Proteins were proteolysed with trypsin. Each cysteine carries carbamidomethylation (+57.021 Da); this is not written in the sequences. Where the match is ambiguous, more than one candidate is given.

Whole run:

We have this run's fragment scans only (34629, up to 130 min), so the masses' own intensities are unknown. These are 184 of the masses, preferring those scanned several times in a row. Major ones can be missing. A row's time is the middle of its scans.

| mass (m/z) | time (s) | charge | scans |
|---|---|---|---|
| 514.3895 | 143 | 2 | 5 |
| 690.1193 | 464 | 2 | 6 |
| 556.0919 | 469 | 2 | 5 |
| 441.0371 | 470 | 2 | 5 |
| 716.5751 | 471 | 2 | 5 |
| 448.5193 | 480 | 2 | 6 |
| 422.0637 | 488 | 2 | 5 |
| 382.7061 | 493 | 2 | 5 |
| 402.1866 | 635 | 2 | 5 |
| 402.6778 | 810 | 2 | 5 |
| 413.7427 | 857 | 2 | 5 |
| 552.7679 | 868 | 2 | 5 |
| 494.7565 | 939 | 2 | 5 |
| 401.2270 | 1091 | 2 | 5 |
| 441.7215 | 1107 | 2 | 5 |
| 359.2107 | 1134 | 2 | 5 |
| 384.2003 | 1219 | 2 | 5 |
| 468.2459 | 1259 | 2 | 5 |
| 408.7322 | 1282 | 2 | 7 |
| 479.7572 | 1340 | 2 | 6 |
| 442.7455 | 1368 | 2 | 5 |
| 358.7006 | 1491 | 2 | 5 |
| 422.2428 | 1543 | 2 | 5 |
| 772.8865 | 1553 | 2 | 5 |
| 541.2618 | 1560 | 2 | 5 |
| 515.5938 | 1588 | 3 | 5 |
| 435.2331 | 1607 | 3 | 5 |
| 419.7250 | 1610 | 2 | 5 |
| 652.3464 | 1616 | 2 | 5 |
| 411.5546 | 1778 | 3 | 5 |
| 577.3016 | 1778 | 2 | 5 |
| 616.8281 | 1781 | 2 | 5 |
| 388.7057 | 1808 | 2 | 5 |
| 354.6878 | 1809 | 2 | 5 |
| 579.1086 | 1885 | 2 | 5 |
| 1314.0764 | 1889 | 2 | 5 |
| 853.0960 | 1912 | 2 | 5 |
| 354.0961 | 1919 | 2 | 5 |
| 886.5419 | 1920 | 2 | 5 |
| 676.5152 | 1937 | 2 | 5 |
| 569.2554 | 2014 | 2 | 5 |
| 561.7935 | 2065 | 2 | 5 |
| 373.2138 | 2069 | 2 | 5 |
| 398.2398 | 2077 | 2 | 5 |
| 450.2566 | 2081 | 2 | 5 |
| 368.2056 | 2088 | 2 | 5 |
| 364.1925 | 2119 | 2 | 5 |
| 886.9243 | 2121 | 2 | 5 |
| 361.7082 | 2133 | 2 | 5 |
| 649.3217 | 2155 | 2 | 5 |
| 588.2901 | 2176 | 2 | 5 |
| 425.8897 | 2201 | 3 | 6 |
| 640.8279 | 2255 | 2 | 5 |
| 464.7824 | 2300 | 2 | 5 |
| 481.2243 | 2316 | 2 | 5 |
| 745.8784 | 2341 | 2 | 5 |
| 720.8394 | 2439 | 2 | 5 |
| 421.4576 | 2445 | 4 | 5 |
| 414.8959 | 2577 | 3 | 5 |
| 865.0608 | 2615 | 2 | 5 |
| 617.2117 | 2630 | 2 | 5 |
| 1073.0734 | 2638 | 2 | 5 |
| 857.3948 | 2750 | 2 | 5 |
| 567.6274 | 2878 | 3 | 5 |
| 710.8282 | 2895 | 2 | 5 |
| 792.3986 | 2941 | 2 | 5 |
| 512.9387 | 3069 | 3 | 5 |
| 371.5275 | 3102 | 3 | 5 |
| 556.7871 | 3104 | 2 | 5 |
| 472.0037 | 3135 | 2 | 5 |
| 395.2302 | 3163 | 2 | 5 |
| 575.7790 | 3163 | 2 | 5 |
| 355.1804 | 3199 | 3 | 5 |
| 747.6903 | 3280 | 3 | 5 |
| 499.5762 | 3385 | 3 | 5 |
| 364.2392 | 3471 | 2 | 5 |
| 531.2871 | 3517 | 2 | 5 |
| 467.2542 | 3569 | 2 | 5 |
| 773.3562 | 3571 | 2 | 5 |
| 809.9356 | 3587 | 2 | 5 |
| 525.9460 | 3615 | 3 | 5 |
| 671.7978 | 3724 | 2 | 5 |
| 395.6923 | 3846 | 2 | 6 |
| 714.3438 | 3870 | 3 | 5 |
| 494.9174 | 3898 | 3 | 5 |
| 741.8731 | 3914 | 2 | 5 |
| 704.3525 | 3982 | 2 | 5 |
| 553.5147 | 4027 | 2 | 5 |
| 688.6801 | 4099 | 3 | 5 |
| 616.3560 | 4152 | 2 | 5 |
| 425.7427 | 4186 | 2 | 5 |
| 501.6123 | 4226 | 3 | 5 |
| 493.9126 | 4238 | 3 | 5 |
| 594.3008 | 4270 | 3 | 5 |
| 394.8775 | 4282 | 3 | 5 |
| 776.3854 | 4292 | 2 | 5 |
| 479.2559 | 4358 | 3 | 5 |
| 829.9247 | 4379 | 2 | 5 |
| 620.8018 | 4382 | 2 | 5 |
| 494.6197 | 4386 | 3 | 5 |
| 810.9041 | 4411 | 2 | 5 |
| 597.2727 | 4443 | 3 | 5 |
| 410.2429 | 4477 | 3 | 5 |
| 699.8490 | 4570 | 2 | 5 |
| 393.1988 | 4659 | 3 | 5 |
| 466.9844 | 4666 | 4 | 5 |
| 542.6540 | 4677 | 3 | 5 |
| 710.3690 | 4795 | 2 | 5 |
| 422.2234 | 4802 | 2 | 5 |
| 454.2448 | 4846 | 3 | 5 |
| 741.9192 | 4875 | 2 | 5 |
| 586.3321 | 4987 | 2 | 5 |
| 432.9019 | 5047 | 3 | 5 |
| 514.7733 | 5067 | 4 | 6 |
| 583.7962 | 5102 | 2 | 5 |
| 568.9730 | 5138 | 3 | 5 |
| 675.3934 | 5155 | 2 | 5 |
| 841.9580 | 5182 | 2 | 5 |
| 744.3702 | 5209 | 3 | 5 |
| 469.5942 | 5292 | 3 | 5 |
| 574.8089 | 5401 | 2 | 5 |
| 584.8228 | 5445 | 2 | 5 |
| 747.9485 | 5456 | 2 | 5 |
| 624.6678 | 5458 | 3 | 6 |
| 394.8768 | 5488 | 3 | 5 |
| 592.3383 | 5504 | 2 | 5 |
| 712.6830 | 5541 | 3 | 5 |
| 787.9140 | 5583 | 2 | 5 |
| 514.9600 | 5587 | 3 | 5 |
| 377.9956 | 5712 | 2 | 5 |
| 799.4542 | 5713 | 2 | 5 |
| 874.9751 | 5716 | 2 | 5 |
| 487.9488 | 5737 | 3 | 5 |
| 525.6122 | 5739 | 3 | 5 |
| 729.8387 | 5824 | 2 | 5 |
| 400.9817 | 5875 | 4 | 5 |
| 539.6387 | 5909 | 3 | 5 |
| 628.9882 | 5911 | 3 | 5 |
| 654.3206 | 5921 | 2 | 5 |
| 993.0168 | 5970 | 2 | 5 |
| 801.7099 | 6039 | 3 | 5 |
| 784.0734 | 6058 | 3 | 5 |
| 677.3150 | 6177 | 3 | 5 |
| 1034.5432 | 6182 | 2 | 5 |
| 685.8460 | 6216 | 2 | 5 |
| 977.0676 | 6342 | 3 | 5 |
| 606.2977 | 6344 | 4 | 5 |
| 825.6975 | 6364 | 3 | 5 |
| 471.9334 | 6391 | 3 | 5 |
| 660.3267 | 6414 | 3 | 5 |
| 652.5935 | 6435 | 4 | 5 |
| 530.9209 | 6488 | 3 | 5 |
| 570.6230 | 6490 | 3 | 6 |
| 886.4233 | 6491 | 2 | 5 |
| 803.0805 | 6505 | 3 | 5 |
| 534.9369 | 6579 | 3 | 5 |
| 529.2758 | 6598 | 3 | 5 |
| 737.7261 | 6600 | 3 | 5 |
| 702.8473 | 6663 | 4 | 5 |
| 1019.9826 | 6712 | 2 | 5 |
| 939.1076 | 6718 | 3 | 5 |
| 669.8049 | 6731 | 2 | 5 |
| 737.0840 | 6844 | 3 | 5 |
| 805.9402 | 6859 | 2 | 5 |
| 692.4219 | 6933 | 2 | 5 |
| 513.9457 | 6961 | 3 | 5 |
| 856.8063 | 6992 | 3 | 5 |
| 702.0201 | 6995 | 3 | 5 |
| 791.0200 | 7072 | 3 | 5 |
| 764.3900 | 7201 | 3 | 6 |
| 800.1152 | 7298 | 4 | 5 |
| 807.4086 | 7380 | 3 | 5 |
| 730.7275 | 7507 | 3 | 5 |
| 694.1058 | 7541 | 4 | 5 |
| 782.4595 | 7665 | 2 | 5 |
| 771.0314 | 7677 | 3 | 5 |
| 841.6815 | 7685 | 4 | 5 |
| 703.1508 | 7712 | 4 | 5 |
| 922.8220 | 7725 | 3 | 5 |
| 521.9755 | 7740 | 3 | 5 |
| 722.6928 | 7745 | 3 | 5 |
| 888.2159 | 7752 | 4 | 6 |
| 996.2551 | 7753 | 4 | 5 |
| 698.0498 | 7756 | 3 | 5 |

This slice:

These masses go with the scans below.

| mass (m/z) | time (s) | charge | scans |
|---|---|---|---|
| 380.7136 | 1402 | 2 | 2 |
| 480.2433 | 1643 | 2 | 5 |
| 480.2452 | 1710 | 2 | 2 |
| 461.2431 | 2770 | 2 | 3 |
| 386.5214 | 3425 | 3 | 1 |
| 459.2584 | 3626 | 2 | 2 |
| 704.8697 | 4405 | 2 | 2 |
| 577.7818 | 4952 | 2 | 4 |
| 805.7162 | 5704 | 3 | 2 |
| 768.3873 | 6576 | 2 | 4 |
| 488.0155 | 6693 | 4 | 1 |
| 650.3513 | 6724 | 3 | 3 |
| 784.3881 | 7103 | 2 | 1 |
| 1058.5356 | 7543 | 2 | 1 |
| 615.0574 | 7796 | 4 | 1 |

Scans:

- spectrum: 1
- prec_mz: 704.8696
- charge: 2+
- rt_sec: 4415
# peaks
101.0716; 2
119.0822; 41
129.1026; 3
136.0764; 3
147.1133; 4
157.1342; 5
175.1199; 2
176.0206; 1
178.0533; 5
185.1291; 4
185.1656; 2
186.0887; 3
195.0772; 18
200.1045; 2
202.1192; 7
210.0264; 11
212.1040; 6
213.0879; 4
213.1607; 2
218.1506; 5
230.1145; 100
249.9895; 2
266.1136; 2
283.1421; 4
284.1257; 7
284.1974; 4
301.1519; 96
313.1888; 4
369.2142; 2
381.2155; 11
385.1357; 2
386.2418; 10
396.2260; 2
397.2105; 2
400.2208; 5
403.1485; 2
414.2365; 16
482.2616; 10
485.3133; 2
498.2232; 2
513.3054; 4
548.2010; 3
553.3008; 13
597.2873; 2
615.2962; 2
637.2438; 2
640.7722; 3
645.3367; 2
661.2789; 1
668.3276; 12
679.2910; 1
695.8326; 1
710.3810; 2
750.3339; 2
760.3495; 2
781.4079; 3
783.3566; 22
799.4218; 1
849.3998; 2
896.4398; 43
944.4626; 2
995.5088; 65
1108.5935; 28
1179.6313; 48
Peptide matches:
1. TQAIVLDDATYAK (0.99)
Labelled peaks: 147.1133 (y(1) +K), 218.1506 (y(2) +A), 381.2155 (y(3) +Y), 482.2616 (y(4) +T), 553.3008 (y(5) +A), 668.3276 (y(6) +D), 783.3566 (y(7) +D), 896.4398 (y(8) +L), 995.5088 (y(9) +V), 1108.5935 (y(10) +I), 1179.6313 (y(11) +A), 230.1145 (b(2) +TQ), 301.1519 (b(3) +A), 414.2365 (b(4) +I), 513.3054 (b(5) +V), 129.1026 (y(1)-H2O), 645.3367 (y(12)-H2O 2+), 212.1040 (b(2)-H2O), 213.0879 (b(2)-NH3), 283.1421 (b(3)-H2O), 284.1257 (b(3)-NH3), 396.2260 (b(4)-H2O), 397.2105 (b(4)-NH3), 202.1192 (a(2)), 386.2418 (a(4)), 485.3133 (a(5)), 157.1342 (internal AI-CO), 185.1291 (internal AI), 185.1656 (internal IV-CO), 200.1045 (internal QA), 213.1607 (internal IV), 284.1974 (internal AIV), 313.1888 (internal QAI), 403.1485 (internal DDAT), 101.0716 (immonium Q), 136.0764 (immonium Y)

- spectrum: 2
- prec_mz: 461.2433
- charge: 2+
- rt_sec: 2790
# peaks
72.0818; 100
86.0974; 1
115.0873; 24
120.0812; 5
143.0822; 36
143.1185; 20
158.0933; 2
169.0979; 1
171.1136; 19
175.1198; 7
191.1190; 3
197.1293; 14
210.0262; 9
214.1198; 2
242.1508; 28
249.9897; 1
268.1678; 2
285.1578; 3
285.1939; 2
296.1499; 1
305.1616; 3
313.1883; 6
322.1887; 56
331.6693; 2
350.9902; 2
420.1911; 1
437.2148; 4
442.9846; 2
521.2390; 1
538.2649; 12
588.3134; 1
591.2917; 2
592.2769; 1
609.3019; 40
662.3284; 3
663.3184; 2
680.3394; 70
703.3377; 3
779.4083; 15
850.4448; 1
Peptide matches:
1. AAVAATDFR (0.99)
Labelled peaks: 175.1198 (y(1) +R), 322.1887 (y(2) +F), 437.2148 (y(3) +D), 538.2649 (y(4) +T), 609.3019 (y(5) +A), 680.3394 (y(6) +A), 779.4083 (y(7) +V), 850.4448 (y(8) +A), 143.0822 (b(2) +AA), 242.1508 (b(3) +V), 313.1883 (b(4) +A), 158.0933 (y(1)-NH3), 305.1616 (y(2)-NH3), 420.1911 (y(3)-NH3), 521.2390 (y(4)-NH3), 591.2917 (y(5)-H2O), 592.2769 (y(5)-NH3), 296.1499 (y(5)-H2O 2+), 662.3284 (y(6)-H2O), 663.3184 (y(6)-NH3), 331.6693 (y(6)-H2O 2+), 115.0873 (a(2)), 285.1939 (a(4)), 143.1185 (internal AV-CO), 171.1136 (internal AV), 72.0818 (immonium V), 120.0812 (immonium F)

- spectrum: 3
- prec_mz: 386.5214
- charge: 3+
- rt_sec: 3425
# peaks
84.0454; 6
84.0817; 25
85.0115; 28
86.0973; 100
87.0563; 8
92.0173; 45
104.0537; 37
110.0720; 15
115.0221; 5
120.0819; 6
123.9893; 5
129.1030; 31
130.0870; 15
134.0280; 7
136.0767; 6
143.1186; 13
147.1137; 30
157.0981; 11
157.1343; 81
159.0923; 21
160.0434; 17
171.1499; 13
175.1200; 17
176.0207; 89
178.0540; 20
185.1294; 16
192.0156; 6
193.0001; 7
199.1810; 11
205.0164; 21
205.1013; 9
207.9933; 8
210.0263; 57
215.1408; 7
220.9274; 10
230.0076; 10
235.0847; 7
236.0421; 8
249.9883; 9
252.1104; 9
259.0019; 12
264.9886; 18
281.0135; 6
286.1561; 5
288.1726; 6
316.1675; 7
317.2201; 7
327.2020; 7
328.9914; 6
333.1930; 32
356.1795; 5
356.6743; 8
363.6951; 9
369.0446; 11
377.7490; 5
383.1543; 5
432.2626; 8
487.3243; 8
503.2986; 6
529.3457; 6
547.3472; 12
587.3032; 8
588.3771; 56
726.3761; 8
Peptide matches:
1. MNHSANAVWK (0.80)
Labelled peaks: 147.1137 (y(1) +K), 333.1930 (y(2) +W), 432.2626 (y(3) +V), 503.2986 (y(4) +A), 383.1543 (b(3) +MNH), 129.1030 (y(1)-H2O), 130.0870 (y(1)-NH3), 316.1675 (y(2)-NH3), 84.0817 (immonium K-NH3), 87.0563 (immonium N), 104.0537 (immonium M), 110.0720 (immonium H), 159.0923 (immonium W)

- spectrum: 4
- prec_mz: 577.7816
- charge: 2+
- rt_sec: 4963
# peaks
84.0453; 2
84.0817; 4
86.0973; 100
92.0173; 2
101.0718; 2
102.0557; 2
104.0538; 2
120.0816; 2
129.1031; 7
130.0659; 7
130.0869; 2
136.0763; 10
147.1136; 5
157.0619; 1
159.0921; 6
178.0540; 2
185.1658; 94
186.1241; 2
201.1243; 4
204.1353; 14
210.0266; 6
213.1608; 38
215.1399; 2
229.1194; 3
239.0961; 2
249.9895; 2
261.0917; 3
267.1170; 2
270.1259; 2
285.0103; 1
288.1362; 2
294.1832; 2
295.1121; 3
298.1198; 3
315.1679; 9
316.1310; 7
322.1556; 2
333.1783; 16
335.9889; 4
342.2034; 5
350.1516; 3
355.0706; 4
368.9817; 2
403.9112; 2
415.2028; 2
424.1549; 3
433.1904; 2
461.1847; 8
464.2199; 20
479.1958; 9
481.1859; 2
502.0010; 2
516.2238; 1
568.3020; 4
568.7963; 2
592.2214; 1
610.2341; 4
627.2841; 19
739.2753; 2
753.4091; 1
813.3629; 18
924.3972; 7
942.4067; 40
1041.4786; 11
Peptide matches:
1. IVEWYMEGK (0.99)
Labelled peaks: 147.1136 (y(1) +K), 204.1353 (y(2) +G), 333.1783 (y(3) +E), 464.2199 (y(4) +M), 627.2841 (y(5) +Y), 813.3629 (y(6) +W), 942.4067 (y(7) +E), 1041.4786 (y(8) +V), 213.1608 (b(2) +IV), 342.2034 (b(3) +E), 129.1031 (y(1)-H2O), 130.0869 (y(1)-NH3), 186.1241 (y(2)-H2O), 315.1679 (y(3)-H2O), 924.3972 (y(7)-H2O), 185.1658 (a(2)), 201.1243 (internal VE-CO), 229.1194 (internal VE), 261.0917 (internal ME), 267.1170 (internal YM-CO), 288.1362 (internal EW-CO), 295.1121 (internal YM), 298.1198 (internal EW-H2O), 316.1310 (internal EW), 322.1556 (internal WY-CO), 350.1516 (internal WY), 415.2028 (internal VEW), 424.1549 (internal YME), 461.1847 (internal EWY-H2O), 479.1958 (internal EWY), 610.2341 (internal EWYM), 84.0453 (immonium E-H2O), 84.0817 (immonium K-NH3), 86.0973 (immonium L/I), 102.0557 (immonium E), 104.0538 (immonium M), 136.0763 (immonium Y), 159.0921 (immonium W)

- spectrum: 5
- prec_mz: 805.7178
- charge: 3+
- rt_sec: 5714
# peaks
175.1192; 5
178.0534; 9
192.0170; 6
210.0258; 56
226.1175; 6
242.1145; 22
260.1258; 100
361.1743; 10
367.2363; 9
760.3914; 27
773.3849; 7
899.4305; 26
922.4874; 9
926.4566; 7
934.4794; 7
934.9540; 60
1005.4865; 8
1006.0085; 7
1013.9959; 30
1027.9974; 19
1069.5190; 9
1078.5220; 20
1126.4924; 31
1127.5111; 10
Peptide matches:
1. GSVLGNTHRPQVTGDYDAWTPGS (0.90)
Labelled peaks: 260.1258 (y(3) +PGS), 361.1743 (y(4) +T), 922.4874 (b(9)), 760.3914 (b(15) 2+), 899.4305 (b(17) 2+ +YD), 934.9540 (b(18) 2+ +A), 1027.9974 (b(19) 2+ +W), 1078.5220 (b(20) 2+ +T), 242.1145 (y(3)-H2O), 226.1175 (b(3)-H2O), 926.4566 (b(18)-NH3 2+), 1069.5190 (b(20)-H2O 2+)

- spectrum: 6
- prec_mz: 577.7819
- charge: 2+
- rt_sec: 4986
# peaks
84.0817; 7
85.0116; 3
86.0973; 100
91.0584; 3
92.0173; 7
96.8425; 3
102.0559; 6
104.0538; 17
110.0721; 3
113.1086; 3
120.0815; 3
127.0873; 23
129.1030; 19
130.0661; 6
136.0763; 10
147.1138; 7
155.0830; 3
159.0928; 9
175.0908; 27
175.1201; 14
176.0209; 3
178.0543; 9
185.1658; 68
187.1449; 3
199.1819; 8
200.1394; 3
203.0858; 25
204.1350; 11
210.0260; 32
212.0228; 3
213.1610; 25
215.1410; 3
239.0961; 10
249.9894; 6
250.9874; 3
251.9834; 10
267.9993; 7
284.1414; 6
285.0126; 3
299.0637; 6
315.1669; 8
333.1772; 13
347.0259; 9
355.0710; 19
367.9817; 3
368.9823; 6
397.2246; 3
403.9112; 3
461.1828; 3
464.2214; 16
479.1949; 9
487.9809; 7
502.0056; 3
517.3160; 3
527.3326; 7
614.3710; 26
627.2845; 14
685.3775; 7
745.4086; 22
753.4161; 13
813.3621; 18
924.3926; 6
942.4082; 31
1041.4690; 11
Same precursor as scan 4 and at about the same time. The peaks in common include scan 4's y(1), y(2), y(3), y(4), y(5), y(6), y(7) and y(8).
Peptide matches:
1. IVEWYMEGK (0.99)
Labelled peaks: 147.1138 (y(1) +K), 204.1350 (y(2) +G), 333.1772 (y(3) +E), 464.2214 (y(4) +M), 627.2845 (y(5) +Y), 813.3621 (y(6) +W), 942.4082 (y(7) +E), 1041.4690 (y(8) +V), 213.1610 (b(2) +IV), 129.1030 (y(1)-H2O), 315.1669 (y(3)-H2O), 924.3926 (y(7)-H2O), 185.1658 (a(2)), 461.1828 (internal EWY-H2O), 479.1949 (internal EWY), 84.0817 (immonium K-NH3), 86.0973 (immonium L/I), 102.0559 (immonium E), 104.0538 (immonium M), 136.0763 (immonium Y), 159.0928 (immonium W)

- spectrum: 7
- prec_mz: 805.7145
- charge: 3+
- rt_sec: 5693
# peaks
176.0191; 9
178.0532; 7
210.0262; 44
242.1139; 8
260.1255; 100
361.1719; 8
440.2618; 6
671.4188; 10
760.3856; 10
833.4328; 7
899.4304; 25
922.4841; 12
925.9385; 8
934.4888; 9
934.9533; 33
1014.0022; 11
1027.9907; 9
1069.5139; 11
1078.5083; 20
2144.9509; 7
Same precursor as scan 5 and at about the same time. The peaks in common include that scan's b(9), b(15) 2+, b(17) 2+, b(18) 2+, b(19) 2+, b(20) 2+, y(3) and y(4).
Peptide matches:
1. GSVLGNTHRPQVTGDYDAWTPGS (0.90)
Labelled peaks: 260.1255 (y(3) +PGS), 361.1719 (y(4) +T), 922.4841 (b(9)), 760.3856 (b(15) 2+), 899.4304 (b(17) 2+ +YD), 934.9533 (b(18) 2+ +A), 1027.9907 (b(19) 2+ +W), 1078.5083 (b(20) 2+ +T), 242.1139 (y(3)-H2O), 925.9385 (b(18)-H2O 2+), 1069.5139 (b(20)-H2O 2+)

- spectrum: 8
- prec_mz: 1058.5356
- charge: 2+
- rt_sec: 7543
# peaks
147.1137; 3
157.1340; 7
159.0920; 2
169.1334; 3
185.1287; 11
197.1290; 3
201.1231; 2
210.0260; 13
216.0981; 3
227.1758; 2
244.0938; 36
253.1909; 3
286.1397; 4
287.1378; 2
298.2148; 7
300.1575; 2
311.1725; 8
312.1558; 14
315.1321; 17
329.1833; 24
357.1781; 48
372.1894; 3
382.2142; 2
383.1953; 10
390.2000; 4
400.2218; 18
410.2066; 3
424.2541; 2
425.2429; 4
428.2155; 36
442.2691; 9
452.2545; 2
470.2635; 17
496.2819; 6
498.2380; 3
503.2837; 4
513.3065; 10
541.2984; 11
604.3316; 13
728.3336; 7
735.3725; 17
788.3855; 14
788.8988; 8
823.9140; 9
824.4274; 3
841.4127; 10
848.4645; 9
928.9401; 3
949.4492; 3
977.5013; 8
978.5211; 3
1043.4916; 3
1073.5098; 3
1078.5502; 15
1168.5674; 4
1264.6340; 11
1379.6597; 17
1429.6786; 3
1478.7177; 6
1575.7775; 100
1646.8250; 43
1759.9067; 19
Peptide matches:
1. GDAIIAPVDWTEIMTLQDK (0.99)
Labelled peaks: 147.1137 (y(1) +K), 390.2000 (y(3) +QD), 503.2837 (y(4) +L), 604.3316 (y(5) +T), 735.3725 (y(6) +M), 848.4645 (y(7) +I), 977.5013 (y(8) +E), 1078.5502 (y(9) +T), 1264.6340 (y(10) +W), 1379.6597 (y(11) +D), 1478.7177 (y(12) +V), 1575.7775 (y(13) +P), 788.3855 (y(13) 2+), 1646.8250 (y(14) +A), 823.9140 (y(14) 2+), 1759.9067 (y(15) +I), 244.0938 (b(3) +GDA), 357.1781 (b(4) +I), 470.2635 (b(5) +I), 541.2984 (b(6) +A), 372.1894 (y(3)-H2O), 452.2545 (b(5)-H2O), 216.0981 (a(3)), 329.1833 (a(4)), 442.2691 (a(5)), 513.3065 (a(6)), 157.1340 (internal AI-CO), 169.1334 (internal PV-CO), 185.1287 (internal AI), 197.1290 (internal PV), 227.1758 (internal II), 298.2148 (internal AII), 300.1575 (internal DAI), 312.1558 (internal PVD), 383.1953 (internal APVD), 498.2380 (internal PVDW), 159.0920 (immonium W)

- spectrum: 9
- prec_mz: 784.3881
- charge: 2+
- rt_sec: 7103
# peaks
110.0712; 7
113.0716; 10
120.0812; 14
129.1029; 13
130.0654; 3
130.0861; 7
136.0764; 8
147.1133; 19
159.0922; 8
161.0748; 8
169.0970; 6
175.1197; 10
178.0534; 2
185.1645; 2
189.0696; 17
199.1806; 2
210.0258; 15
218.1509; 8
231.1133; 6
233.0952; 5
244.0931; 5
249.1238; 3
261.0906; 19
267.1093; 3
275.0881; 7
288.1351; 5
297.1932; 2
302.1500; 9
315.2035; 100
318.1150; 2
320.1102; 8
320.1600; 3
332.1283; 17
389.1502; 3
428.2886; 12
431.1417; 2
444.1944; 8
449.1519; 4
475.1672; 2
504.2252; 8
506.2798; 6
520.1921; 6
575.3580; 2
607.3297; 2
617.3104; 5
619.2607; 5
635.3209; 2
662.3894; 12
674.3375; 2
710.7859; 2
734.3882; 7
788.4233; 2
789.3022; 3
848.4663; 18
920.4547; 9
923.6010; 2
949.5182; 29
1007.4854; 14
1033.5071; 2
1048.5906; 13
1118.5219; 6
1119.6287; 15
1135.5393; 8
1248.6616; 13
Peptide matches:
1. GMMEAVTWSFIPAK (0.99)
Labelled peaks: 147.1133 (y(1) +K), 218.1509 (y(2) +A), 315.2035 (y(3) +P), 428.2886 (y(4) +I), 575.3580 (y(5) +F), 662.3894 (y(6) +S), 848.4663 (y(7) +W), 949.5182 (y(8) +T), 1048.5906 (y(9) +V), 1119.6287 (y(10) +A), 1248.6616 (y(11) +E), 189.0696 (b(2) +GM), 320.1102 (b(3) +M), 449.1519 (b(4) +E), 520.1921 (b(5) +A), 619.2607 (b(6) +V), 129.1029 (y(1)-H2O), 130.0861 (y(1)-NH3), 297.1932 (y(3)-H2O), 431.1417 (b(4)-H2O), 161.0748 (a(2)), 169.0970 (internal PA), 233.0952 (internal ME-CO), 261.0906 (internal ME), 288.1351 (internal TW), 332.1283 (internal MEA), 120.0812 (immonium F), 159.0922 (immonium W)

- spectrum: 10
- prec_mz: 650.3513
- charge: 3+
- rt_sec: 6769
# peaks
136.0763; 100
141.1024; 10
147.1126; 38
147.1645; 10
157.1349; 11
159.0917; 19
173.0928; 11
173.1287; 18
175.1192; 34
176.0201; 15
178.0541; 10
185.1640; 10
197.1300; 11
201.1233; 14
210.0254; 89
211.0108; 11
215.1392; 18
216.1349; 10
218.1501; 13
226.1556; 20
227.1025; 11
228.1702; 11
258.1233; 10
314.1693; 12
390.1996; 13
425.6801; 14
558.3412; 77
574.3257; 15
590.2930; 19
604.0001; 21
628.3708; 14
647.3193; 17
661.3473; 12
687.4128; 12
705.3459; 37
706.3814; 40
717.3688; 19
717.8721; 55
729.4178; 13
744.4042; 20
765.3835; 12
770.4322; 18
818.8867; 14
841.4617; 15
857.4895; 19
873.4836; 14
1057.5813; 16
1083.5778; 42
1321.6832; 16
Peptide matches:
1. VKDTAITYAELADPKWK (0.99)
Labelled peaks: 147.1126 (y(1) +K), 558.3412 (y(4) +PKW), 744.4042 (y(6) +AD), 857.4895 (y(7) +L), 1057.5813 (y(9) +AE), 1321.6832 (y(11) +TY), 661.3473 (y(11) 2+), 717.8721 (y(12) 2+ +I), 228.1702 (b(2) +VK), 628.3708 (b(6)), 729.4178 (b(7) +T), 314.1693 (internal AEL), 136.0763 (immonium Y), 159.0917 (immonium W)

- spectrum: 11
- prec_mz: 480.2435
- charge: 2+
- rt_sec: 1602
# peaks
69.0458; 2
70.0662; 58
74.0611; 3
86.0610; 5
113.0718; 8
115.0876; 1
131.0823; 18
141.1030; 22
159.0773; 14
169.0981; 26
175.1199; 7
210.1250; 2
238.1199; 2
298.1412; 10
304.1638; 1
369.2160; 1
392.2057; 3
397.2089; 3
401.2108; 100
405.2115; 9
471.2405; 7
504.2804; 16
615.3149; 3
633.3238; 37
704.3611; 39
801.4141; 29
Peptide matches:
1. GTPAEVTER (0.99)
Labelled peaks: 175.1199 (y(1) +R), 304.1638 (y(2) +E), 405.2115 (y(3) +T), 504.2804 (y(4) +V), 633.3238 (y(5) +E), 704.3611 (y(6) +A), 801.4141 (y(7) +P), 401.2108 (y(7) 2+), 159.0773 (b(2) +GT), 615.3149 (y(5)-H2O), 392.2057 (y(7)-H2O 2+), 238.1199 (b(3)-H2O), 131.0823 (a(2)), 471.2405 (parent-H2O 2+), 141.1030 (internal PA-CO), 169.0981 (internal PA), 298.1412 (internal PAE), 397.2089 (internal PAEV), 70.0662 (immonium P), 74.0611 (immonium T)

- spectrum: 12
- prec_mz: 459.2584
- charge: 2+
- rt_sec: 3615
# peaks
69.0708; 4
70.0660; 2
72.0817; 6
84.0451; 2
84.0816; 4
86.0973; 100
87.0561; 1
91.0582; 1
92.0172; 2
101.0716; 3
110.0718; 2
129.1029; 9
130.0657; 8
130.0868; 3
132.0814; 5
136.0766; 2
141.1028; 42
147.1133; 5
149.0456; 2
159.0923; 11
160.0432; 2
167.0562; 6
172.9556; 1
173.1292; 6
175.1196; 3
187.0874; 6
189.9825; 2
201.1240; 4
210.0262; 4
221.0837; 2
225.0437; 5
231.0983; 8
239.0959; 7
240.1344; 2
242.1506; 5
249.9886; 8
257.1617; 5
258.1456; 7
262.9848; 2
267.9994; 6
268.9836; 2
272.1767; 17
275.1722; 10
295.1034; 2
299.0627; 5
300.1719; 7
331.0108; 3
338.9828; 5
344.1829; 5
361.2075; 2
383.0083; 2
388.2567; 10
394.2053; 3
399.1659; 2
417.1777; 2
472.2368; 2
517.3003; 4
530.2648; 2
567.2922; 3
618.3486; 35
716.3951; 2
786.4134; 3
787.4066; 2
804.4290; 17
Peptide matches:
1. IWTELQK (0.99)
Labelled peaks: 147.1133 (y(1) +K), 275.1722 (y(2) +Q), 388.2567 (y(3) +L), 517.3003 (y(4) +E), 618.3486 (y(5) +T), 804.4290 (y(6) +W), 300.1719 (b(2) +IW), 530.2648 (b(4) +TE), 129.1029 (y(1)-H2O), 130.0868 (y(1)-NH3), 257.1617 (y(2)-H2O), 258.1456 (y(2)-NH3), 786.4134 (y(6)-H2O), 787.4066 (y(6)-NH3), 394.2053 (y(6)-NH3 2+), 272.1767 (a(2)), 231.0983 (internal TE), 242.1506 (internal LQ), 344.1829 (internal TEL), 399.1659 (internal WTE-H2O), 417.1777 (internal WTE), 84.0451 (immonium E-H2O), 84.0816 (immonium K-NH3), 86.0973 (immonium L/I), 101.0716 (immonium Q), 159.0923 (immonium W)

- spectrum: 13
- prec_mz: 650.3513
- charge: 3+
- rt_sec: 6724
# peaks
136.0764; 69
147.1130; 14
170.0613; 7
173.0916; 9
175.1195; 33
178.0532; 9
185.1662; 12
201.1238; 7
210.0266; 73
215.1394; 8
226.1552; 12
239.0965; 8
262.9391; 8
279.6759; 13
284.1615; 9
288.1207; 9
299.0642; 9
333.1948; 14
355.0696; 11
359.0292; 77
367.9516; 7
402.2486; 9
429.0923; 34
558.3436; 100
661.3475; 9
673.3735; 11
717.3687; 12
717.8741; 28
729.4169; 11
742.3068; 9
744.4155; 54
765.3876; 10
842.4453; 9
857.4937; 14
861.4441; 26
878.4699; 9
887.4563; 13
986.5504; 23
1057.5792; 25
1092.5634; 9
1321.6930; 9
The same precursor as scan 10. Shared peaks include scan 10's b(7), y(1), y(4), y(6), y(7), y(9), y(11) and y(11) 2+.
Peptide matches:
1. VKDTAITYAELADPKWK (0.99)
Labelled peaks: 147.1130 (y(1) +K), 333.1948 (y(2) +W), 558.3436 (y(4) +PK), 279.6759 (y(4) 2+), 673.3735 (y(5) +D), 744.4155 (y(6) +A), 857.4937 (y(7) +L), 986.5504 (y(8) +E), 1057.5792 (y(9) +A), 1321.6930 (y(11) +TY), 661.3475 (y(11) 2+), 861.4441 (y(15) 2+), 729.4169 (b(7)), 1092.5634 (b(10) +YAE), 173.0916 (internal TA), 215.1394 (internal IT), 226.1552 (internal PK), 288.1207 (internal DTA), 136.0764 (immonium Y)

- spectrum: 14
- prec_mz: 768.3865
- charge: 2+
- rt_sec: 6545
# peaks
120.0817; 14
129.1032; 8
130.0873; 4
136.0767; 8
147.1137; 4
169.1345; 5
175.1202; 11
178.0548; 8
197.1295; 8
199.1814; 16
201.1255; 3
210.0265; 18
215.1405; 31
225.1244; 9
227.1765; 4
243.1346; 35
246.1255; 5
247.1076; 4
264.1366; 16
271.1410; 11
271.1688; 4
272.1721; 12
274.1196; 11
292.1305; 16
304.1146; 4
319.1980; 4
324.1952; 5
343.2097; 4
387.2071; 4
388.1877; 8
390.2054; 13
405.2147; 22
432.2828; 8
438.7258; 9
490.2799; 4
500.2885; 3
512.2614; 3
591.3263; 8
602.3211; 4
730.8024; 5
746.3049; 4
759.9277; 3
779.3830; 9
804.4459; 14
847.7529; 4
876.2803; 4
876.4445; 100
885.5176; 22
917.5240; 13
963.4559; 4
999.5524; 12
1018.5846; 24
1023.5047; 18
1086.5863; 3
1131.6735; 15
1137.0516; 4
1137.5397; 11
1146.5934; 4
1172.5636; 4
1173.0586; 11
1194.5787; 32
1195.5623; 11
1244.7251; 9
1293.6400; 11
Peptide matches:
1. ELVGNFPGMTFAPR (0.99)
Labelled peaks: 175.1202 (y(1) +R), 272.1721 (y(2) +P), 343.2097 (y(3) +A), 490.2799 (y(4) +F), 591.3263 (y(5) +T), 779.3830 (y(7) +GM), 876.4445 (y(8) +P), 438.7258 (y(8) 2+), 1023.5047 (y(9) +F), 512.2614 (y(9) 2+), 1137.5397 (y(10) +N), 1194.5787 (y(11) +G), 1293.6400 (y(12) +V), 243.1346 (b(2) +EL), 225.1244 (b(2)-H2O), 324.1952 (b(3)-H2O), 215.1405 (a(2)), 271.1410 (internal VGN), 120.0817 (immonium F)

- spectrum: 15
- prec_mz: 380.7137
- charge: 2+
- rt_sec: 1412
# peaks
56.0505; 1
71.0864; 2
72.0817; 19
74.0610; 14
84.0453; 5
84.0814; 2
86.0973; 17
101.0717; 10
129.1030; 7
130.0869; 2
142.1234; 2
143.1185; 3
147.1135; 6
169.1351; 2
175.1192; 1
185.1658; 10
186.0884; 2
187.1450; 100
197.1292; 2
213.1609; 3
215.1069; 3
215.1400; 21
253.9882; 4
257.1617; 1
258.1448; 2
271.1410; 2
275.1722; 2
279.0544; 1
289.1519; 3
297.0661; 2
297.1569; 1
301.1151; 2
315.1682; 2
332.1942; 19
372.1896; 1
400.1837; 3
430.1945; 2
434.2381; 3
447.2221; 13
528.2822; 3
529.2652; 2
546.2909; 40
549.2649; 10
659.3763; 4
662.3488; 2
Peptide matches:
1. TLVDGQK (0.99)
Labelled peaks: 147.1135 (y(1) +K), 275.1722 (y(2) +Q), 332.1942 (y(3) +G), 447.2221 (y(4) +D), 546.2909 (y(5) +V), 659.3763 (y(6) +L), 215.1400 (b(2) +TL), 129.1030 (y(1)-H2O), 130.0869 (y(1)-NH3), 257.1617 (y(2)-H2O), 258.1448 (y(2)-NH3), 315.1682 (y(3)-NH3), 430.1945 (y(4)-NH3), 215.1069 (y(4)-H2O 2+), 528.2822 (y(5)-H2O), 529.2652 (y(5)-NH3), 197.1292 (b(2)-H2O), 74.0610 (a(1)), 187.1450 (a(2)), 185.1658 (internal LV-CO), 186.0884 (internal GQ), 213.1609 (internal LV), 301.1151 (internal DGQ), 400.1837 (internal VDGQ), 72.0817 (immonium V), 84.0453 (immonium Q-NH3), 84.0814 (immonium K-NH3), 86.0973 (immonium L/I), 101.0717 (immonium Q)

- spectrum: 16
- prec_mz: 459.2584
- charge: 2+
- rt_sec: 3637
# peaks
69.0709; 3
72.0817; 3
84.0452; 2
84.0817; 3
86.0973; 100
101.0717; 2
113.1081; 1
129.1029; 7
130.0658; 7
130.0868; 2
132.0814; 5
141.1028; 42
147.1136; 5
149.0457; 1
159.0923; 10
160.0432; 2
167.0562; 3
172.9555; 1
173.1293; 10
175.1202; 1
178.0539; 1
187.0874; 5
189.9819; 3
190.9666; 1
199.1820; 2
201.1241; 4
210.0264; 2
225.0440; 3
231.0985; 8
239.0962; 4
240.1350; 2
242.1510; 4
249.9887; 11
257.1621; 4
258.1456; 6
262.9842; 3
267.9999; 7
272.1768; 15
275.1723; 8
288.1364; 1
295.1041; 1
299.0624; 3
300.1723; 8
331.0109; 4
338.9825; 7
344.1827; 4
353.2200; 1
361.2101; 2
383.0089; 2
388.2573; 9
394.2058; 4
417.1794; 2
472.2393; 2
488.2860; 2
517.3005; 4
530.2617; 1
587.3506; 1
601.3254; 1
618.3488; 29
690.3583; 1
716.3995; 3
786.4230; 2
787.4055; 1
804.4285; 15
The same precursor as scan 12 and at about the same time. Recurring here: scan 12's b(2), b(4), y(1), y(2), y(3), y(4), y(5) and y(6).
Peptide matches:
1. IWTELQK (0.99)
Labelled peaks: 147.1136 (y(1) +K), 275.1723 (y(2) +Q), 388.2573 (y(3) +L), 517.3005 (y(4) +E), 618.3488 (y(5) +T), 804.4285 (y(6) +W), 300.1723 (b(2) +IW), 530.2617 (b(4) +TE), 129.1029 (y(1)-H2O), 130.0868 (y(1)-NH3), 257.1621 (y(2)-H2O), 258.1456 (y(2)-NH3), 601.3254 (y(5)-NH3), 786.4230 (y(6)-H2O), 787.4055 (y(6)-NH3), 394.2058 (y(6)-NH3 2+), 272.1768 (a(2)), 231.0985 (internal TE), 242.1510 (internal LQ), 288.1364 (internal WT), 344.1827 (internal TEL), 417.1794 (internal WTE), 472.2393 (internal TELQ), 84.0452 (immonium E-H2O), 84.0817 (immonium K-NH3), 86.0973 (immonium L/I), 101.0717 (immonium Q), 159.0923 (immonium W)

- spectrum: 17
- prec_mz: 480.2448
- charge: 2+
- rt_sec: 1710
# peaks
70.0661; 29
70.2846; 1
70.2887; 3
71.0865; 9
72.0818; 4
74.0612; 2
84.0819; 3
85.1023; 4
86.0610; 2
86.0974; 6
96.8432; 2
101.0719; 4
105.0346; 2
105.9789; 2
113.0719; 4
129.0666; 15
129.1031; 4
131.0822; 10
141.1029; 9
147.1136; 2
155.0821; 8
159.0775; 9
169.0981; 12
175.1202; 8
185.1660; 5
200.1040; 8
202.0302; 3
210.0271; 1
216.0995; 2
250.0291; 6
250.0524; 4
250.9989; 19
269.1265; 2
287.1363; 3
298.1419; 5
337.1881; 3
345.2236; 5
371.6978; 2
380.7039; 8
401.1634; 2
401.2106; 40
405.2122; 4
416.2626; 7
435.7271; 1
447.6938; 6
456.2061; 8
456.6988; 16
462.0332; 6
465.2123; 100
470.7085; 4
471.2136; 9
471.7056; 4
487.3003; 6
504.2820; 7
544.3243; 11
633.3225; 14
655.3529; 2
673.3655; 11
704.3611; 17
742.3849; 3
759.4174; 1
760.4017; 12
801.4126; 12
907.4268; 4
The same precursor as scan 11, but 2 min later. Shared peaks include scan 11's b(2), y(1), y(3), y(4), y(5), y(6), y(7) and y(7) 2+.
Peptide matches:
1. GTPAEVTER (0.99)
Labelled peaks: 175.1202 (y(1) +R), 405.2122 (y(3) +TE), 504.2820 (y(4) +V), 633.3225 (y(5) +E), 704.3611 (y(6) +A), 801.4126 (y(7) +P), 401.2106 (y(7) 2+), 159.0775 (b(2) +GT), 456.2061 (b(5) +PAE), 287.1363 (y(2)-NH3), 131.0822 (a(2)), 298.1419 (internal PAE), 70.0661 (immonium P), 72.0818 (immonium V), 74.0612 (immonium T)

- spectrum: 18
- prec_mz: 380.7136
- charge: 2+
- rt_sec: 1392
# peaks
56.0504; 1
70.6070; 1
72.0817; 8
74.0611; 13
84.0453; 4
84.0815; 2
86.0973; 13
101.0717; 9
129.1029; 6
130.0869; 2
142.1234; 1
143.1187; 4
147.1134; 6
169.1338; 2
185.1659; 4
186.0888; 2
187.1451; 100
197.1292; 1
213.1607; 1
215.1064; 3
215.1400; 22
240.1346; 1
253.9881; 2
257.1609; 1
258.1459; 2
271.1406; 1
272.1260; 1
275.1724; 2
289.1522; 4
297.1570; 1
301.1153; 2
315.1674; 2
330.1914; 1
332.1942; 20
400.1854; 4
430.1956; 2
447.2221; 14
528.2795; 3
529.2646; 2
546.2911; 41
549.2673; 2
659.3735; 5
The same precursor as scan 15 and at about the same time. The peaks in common include scan 15's b(2), y(1), y(2), y(3), y(4), y(5) and y(6).
Peptide matches:
1. TLVDGQK (0.99)
Labelled peaks: 147.1134 (y(1) +K), 275.1724 (y(2) +Q), 332.1942 (y(3) +G), 447.2221 (y(4) +D), 546.2911 (y(5) +V), 659.3735 (y(6) +L), 330.1914 (y(6) 2+), 215.1400 (b(2) +TL), 129.1029 (y(1)-H2O), 130.0869 (y(1)-NH3), 257.1609 (y(2)-H2O), 258.1459 (y(2)-NH3), 315.1674 (y(3)-NH3), 430.1956 (y(4)-NH3), 215.1064 (y(4)-H2O 2+), 528.2795 (y(5)-H2O), 529.2646 (y(5)-NH3), 197.1292 (b(2)-H2O), 74.0611 (a(1)), 187.1451 (a(2)), 185.1659 (internal LV-CO), 186.0888 (internal GQ), 213.1607 (internal LV), 272.1260 (internal VDG), 301.1153 (internal DGQ), 400.1854 (internal VDGQ), 72.0817 (immonium V), 84.0453 (immonium Q-NH3), 84.0815 (immonium K-NH3), 86.0973 (immonium L/I), 101.0717 (immonium Q)

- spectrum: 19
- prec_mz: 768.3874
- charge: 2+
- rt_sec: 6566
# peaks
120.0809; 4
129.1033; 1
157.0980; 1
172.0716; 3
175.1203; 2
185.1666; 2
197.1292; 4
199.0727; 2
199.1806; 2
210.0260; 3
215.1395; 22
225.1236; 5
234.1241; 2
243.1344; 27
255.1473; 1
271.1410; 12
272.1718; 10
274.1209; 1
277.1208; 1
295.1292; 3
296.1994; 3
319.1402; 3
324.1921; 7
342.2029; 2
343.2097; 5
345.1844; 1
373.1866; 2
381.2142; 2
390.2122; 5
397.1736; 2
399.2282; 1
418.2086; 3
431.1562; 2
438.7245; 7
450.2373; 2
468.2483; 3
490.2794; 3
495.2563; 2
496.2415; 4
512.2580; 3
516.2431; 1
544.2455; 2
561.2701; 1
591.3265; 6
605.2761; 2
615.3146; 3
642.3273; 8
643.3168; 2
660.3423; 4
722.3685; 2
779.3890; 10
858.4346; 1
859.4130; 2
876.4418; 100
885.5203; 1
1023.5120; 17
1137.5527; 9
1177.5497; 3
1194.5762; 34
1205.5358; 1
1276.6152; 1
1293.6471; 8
The same precursor as scan 14 and at about the same time. The peaks in common include that scan's y(7), y(8), y(8) 2+, y(9), y(9) 2+, y(10), y(11) and y(12).
Peptide matches:
1. ELVGNFPGMTFAPR (0.99)
Labelled peaks: 175.1203 (y(1) +R), 272.1718 (y(2) +P), 343.2097 (y(3) +A), 490.2794 (y(4) +F), 591.3265 (y(5) +T), 722.3685 (y(6) +M), 779.3890 (y(7) +G), 876.4418 (y(8) +P), 438.7245 (y(8) 2+), 1023.5120 (y(9) +F), 512.2580 (y(9) 2+), 1137.5527 (y(10) +N), 1194.5762 (y(11) +G), 1293.6471 (y(12) +V), 243.1344 (b(2) +EL), 342.2029 (b(3) +V), 399.2282 (b(4) +G), 660.3423 (b(6) +NF), 255.1473 (y(2)-NH3), 858.4346 (y(8)-H2O), 859.4130 (y(8)-NH3), 1177.5497 (y(11)-NH3), 1276.6152 (y(12)-NH3), 225.1236 (b(2)-H2O), 324.1921 (b(3)-H2O), 381.2142 (b(4)-H2O), 495.2563 (b(5)-H2O), 496.2415 (b(5)-NH3), 642.3273 (b(6)-H2O), 643.3168 (b(6)-NH3), 215.1395 (a(2)), 129.1033 (internal VG-CO), 157.0980 (internal VG), 172.0716 (internal GN), 271.1410 (internal VGN), 319.1402 (internal GNF), 418.2086 (internal VGNF), 605.2761 (internal PGMTFA), 120.0809 (immonium F)

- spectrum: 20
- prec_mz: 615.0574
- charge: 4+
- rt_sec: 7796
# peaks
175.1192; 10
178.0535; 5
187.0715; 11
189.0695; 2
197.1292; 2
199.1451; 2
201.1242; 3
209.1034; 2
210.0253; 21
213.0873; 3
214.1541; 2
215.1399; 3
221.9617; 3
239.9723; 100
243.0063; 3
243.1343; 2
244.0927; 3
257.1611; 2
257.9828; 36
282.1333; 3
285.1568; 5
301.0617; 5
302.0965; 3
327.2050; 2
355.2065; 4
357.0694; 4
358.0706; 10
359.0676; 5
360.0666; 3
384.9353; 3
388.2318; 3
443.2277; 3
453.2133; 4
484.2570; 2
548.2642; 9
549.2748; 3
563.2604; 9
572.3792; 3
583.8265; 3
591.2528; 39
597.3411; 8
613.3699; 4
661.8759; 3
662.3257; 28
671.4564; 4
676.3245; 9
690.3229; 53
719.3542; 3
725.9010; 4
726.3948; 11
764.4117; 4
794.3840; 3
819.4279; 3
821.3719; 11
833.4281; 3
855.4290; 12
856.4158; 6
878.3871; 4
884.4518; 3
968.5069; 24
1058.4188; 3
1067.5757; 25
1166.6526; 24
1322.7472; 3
Peptide matches:
1. DRDGFVMGEGAGVVVLEELEHAK (0.99)
Labelled peaks: 355.2065 (y(3) +HAK), 484.2570 (y(4) +E), 597.3411 (y(5) +L), 855.4290 (y(7) +EE), 968.5069 (y(8) +L), 1067.5757 (y(9) +V), 1166.6526 (y(10) +V), 583.8265 (y(10) 2+), 1322.7472 (y(12) +GV), 661.8759 (y(12) 2+), 725.9010 (y(14) 2+ +GA), 884.4518 (y(17) 2+ +MGE), 591.2528 (b(5)), 690.3229 (b(6) +V), 821.3719 (b(7) +M), 878.3871 (b(8) +G), 201.1242 (y(2)-NH3), 563.2604 (a(5)), 662.3257 (a(6)), 244.0927 (internal GEG), 285.1568 (internal GAGV), 327.2050 (internal AGVV)

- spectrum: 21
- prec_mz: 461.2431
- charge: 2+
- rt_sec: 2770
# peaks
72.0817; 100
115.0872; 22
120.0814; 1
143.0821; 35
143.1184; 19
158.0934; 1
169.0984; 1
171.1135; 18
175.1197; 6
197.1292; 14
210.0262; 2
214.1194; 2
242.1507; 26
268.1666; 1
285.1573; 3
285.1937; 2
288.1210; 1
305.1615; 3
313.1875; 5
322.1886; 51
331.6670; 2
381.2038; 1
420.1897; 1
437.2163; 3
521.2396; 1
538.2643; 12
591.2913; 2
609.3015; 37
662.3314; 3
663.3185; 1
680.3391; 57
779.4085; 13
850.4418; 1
The same precursor as scan 2 and at about the same time. Recurring here: that scan's y(1), y(2), y(3), y(4), y(5), y(6), y(7) and y(8).
Peptide matches:
1. AAVAATDFR (0.99)
Labelled peaks: 175.1197 (y(1) +R), 322.1886 (y(2) +F), 437.2163 (y(3) +D), 538.2643 (y(4) +T), 609.3015 (y(5) +A), 680.3391 (y(6) +A), 779.4085 (y(7) +V), 850.4418 (y(8) +A), 143.0821 (b(2) +AA), 242.1507 (b(3) +V), 313.1875 (b(4) +A), 158.0934 (y(1)-NH3), 305.1615 (y(2)-NH3), 420.1897 (y(3)-NH3), 521.2396 (y(4)-NH3), 591.2913 (y(5)-H2O), 662.3314 (y(6)-H2O), 663.3185 (y(6)-NH3), 331.6670 (y(6)-H2O 2+), 381.2038 (y(7)-H2O 2+), 115.0872 (a(2)), 285.1937 (a(4)), 143.1184 (internal AV-CO), 171.1135 (internal AV), 288.1210 (internal ATD), 72.0817 (immonium V), 120.0814 (immonium F)

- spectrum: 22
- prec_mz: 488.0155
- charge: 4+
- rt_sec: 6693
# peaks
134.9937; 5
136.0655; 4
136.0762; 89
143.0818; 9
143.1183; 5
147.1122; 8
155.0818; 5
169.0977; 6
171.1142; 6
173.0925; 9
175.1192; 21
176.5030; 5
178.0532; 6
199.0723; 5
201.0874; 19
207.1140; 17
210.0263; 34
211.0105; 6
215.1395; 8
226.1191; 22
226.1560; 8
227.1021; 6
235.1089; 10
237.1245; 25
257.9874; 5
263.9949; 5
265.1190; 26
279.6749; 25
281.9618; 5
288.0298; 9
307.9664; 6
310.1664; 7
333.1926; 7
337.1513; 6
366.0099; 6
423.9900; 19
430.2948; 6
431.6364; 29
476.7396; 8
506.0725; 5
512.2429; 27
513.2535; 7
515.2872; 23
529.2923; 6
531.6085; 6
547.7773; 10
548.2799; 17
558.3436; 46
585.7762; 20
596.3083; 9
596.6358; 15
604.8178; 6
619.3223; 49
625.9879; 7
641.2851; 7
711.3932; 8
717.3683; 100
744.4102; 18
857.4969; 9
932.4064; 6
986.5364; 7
Same neutral mass as scan 10, at another charge. Shared peaks include that scan's y(1), y(4), y(6) and y(7).
Peptide matches:
1. VKDTAITYAELADPKWK (0.99)
Labelled peaks: 147.1122 (y(1) +K), 333.1926 (y(2) +W), 558.3436 (y(4) +PK), 279.6749 (y(4) 2+), 744.4102 (y(6) +AD), 857.4969 (y(7) +L), 986.5364 (y(8) +E), 529.2923 (y(9) 2+ +A), 515.2872 (b(5)), 136.0762 (immonium Y)

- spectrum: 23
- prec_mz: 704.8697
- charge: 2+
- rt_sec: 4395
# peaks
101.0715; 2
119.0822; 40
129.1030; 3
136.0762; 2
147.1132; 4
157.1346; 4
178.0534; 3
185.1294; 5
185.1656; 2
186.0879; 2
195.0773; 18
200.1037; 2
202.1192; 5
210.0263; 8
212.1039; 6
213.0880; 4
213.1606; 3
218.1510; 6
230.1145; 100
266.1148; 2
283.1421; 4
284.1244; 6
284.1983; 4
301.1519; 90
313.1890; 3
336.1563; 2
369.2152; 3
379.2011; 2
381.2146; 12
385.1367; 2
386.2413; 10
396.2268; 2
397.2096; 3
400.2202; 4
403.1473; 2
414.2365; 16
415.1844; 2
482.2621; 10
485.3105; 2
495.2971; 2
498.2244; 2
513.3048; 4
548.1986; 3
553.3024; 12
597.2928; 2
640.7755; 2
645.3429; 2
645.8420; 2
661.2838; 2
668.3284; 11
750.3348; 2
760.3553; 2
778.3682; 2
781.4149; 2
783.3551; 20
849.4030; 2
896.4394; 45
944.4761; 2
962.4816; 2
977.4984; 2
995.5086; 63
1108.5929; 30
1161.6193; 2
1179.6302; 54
The same precursor as scan 1 and at about the same time. Recurring here: that scan's y(4), y(5), y(6), y(7), y(8), y(9), y(10) and y(11).
Peptide matches:
1. TQAIVLDDATYAK (0.99)
Labelled peaks: 147.1132 (y(1) +K), 218.1510 (y(2) +A), 381.2146 (y(3) +Y), 482.2621 (y(4) +T), 553.3024 (y(5) +A), 668.3284 (y(6) +D), 783.3551 (y(7) +D), 896.4394 (y(8) +L), 995.5086 (y(9) +V), 1108.5929 (y(10) +I), 1179.6302 (y(11) +A), 230.1145 (b(2) +TQ), 301.1519 (b(3) +A), 414.2365 (b(4) +I), 513.3048 (b(5) +V), 129.1030 (y(1)-H2O), 977.4984 (y(9)-H2O), 1161.6193 (y(11)-H2O), 645.3429 (y(12)-H2O 2+), 212.1039 (b(2)-H2O), 213.0880 (b(2)-NH3), 283.1421 (b(3)-H2O), 284.1244 (b(3)-NH3), 396.2268 (b(4)-H2O), 397.2096 (b(4)-NH3), 495.2971 (b(5)-H2O), 202.1192 (a(2)), 386.2413 (a(4)), 485.3105 (a(5)), 157.1346 (internal AI-CO), 185.1294 (internal AI), 185.1656 (internal IV-CO), 200.1037 (internal QA), 213.1606 (internal IV), 284.1983 (internal AIV), 313.1890 (internal QAI), 336.1563 (internal ATY), 403.1473 (internal DDAT), 415.1844 (internal LDDA), 101.0715 (immonium Q), 136.0762 (immonium Y), 645.8420 (y(12)-H2O 2+ isotope)

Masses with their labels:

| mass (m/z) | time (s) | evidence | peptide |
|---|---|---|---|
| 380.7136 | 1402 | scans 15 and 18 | TLVDGQK |
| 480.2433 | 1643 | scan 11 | GTPAEVTER |
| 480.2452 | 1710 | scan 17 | GTPAEVTER |
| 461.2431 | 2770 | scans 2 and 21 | AAVAATDFR |
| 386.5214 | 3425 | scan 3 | MNHSANAVWK (uncertain) |
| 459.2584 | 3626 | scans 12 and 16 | IWTELQK |
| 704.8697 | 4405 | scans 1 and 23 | TQAIVLDDATYAK |
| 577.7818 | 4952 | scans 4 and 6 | IVEWYMEGK |
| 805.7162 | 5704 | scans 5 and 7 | GSVLGNTHRPQVTGDYDAWTPGS |
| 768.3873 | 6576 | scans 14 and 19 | ELVGNFPGMTFAPR |
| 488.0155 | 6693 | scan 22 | VKDTAITYAELADPKWK |
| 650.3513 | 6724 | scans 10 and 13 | VKDTAITYAELADPKWK |
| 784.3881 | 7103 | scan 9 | GMMEAVTWSFIPAK |
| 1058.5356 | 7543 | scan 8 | GDAIIAPVDWTEIMTLQDK |
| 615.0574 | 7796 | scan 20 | DRDGFVMGEGAGVVVLEELEHAK |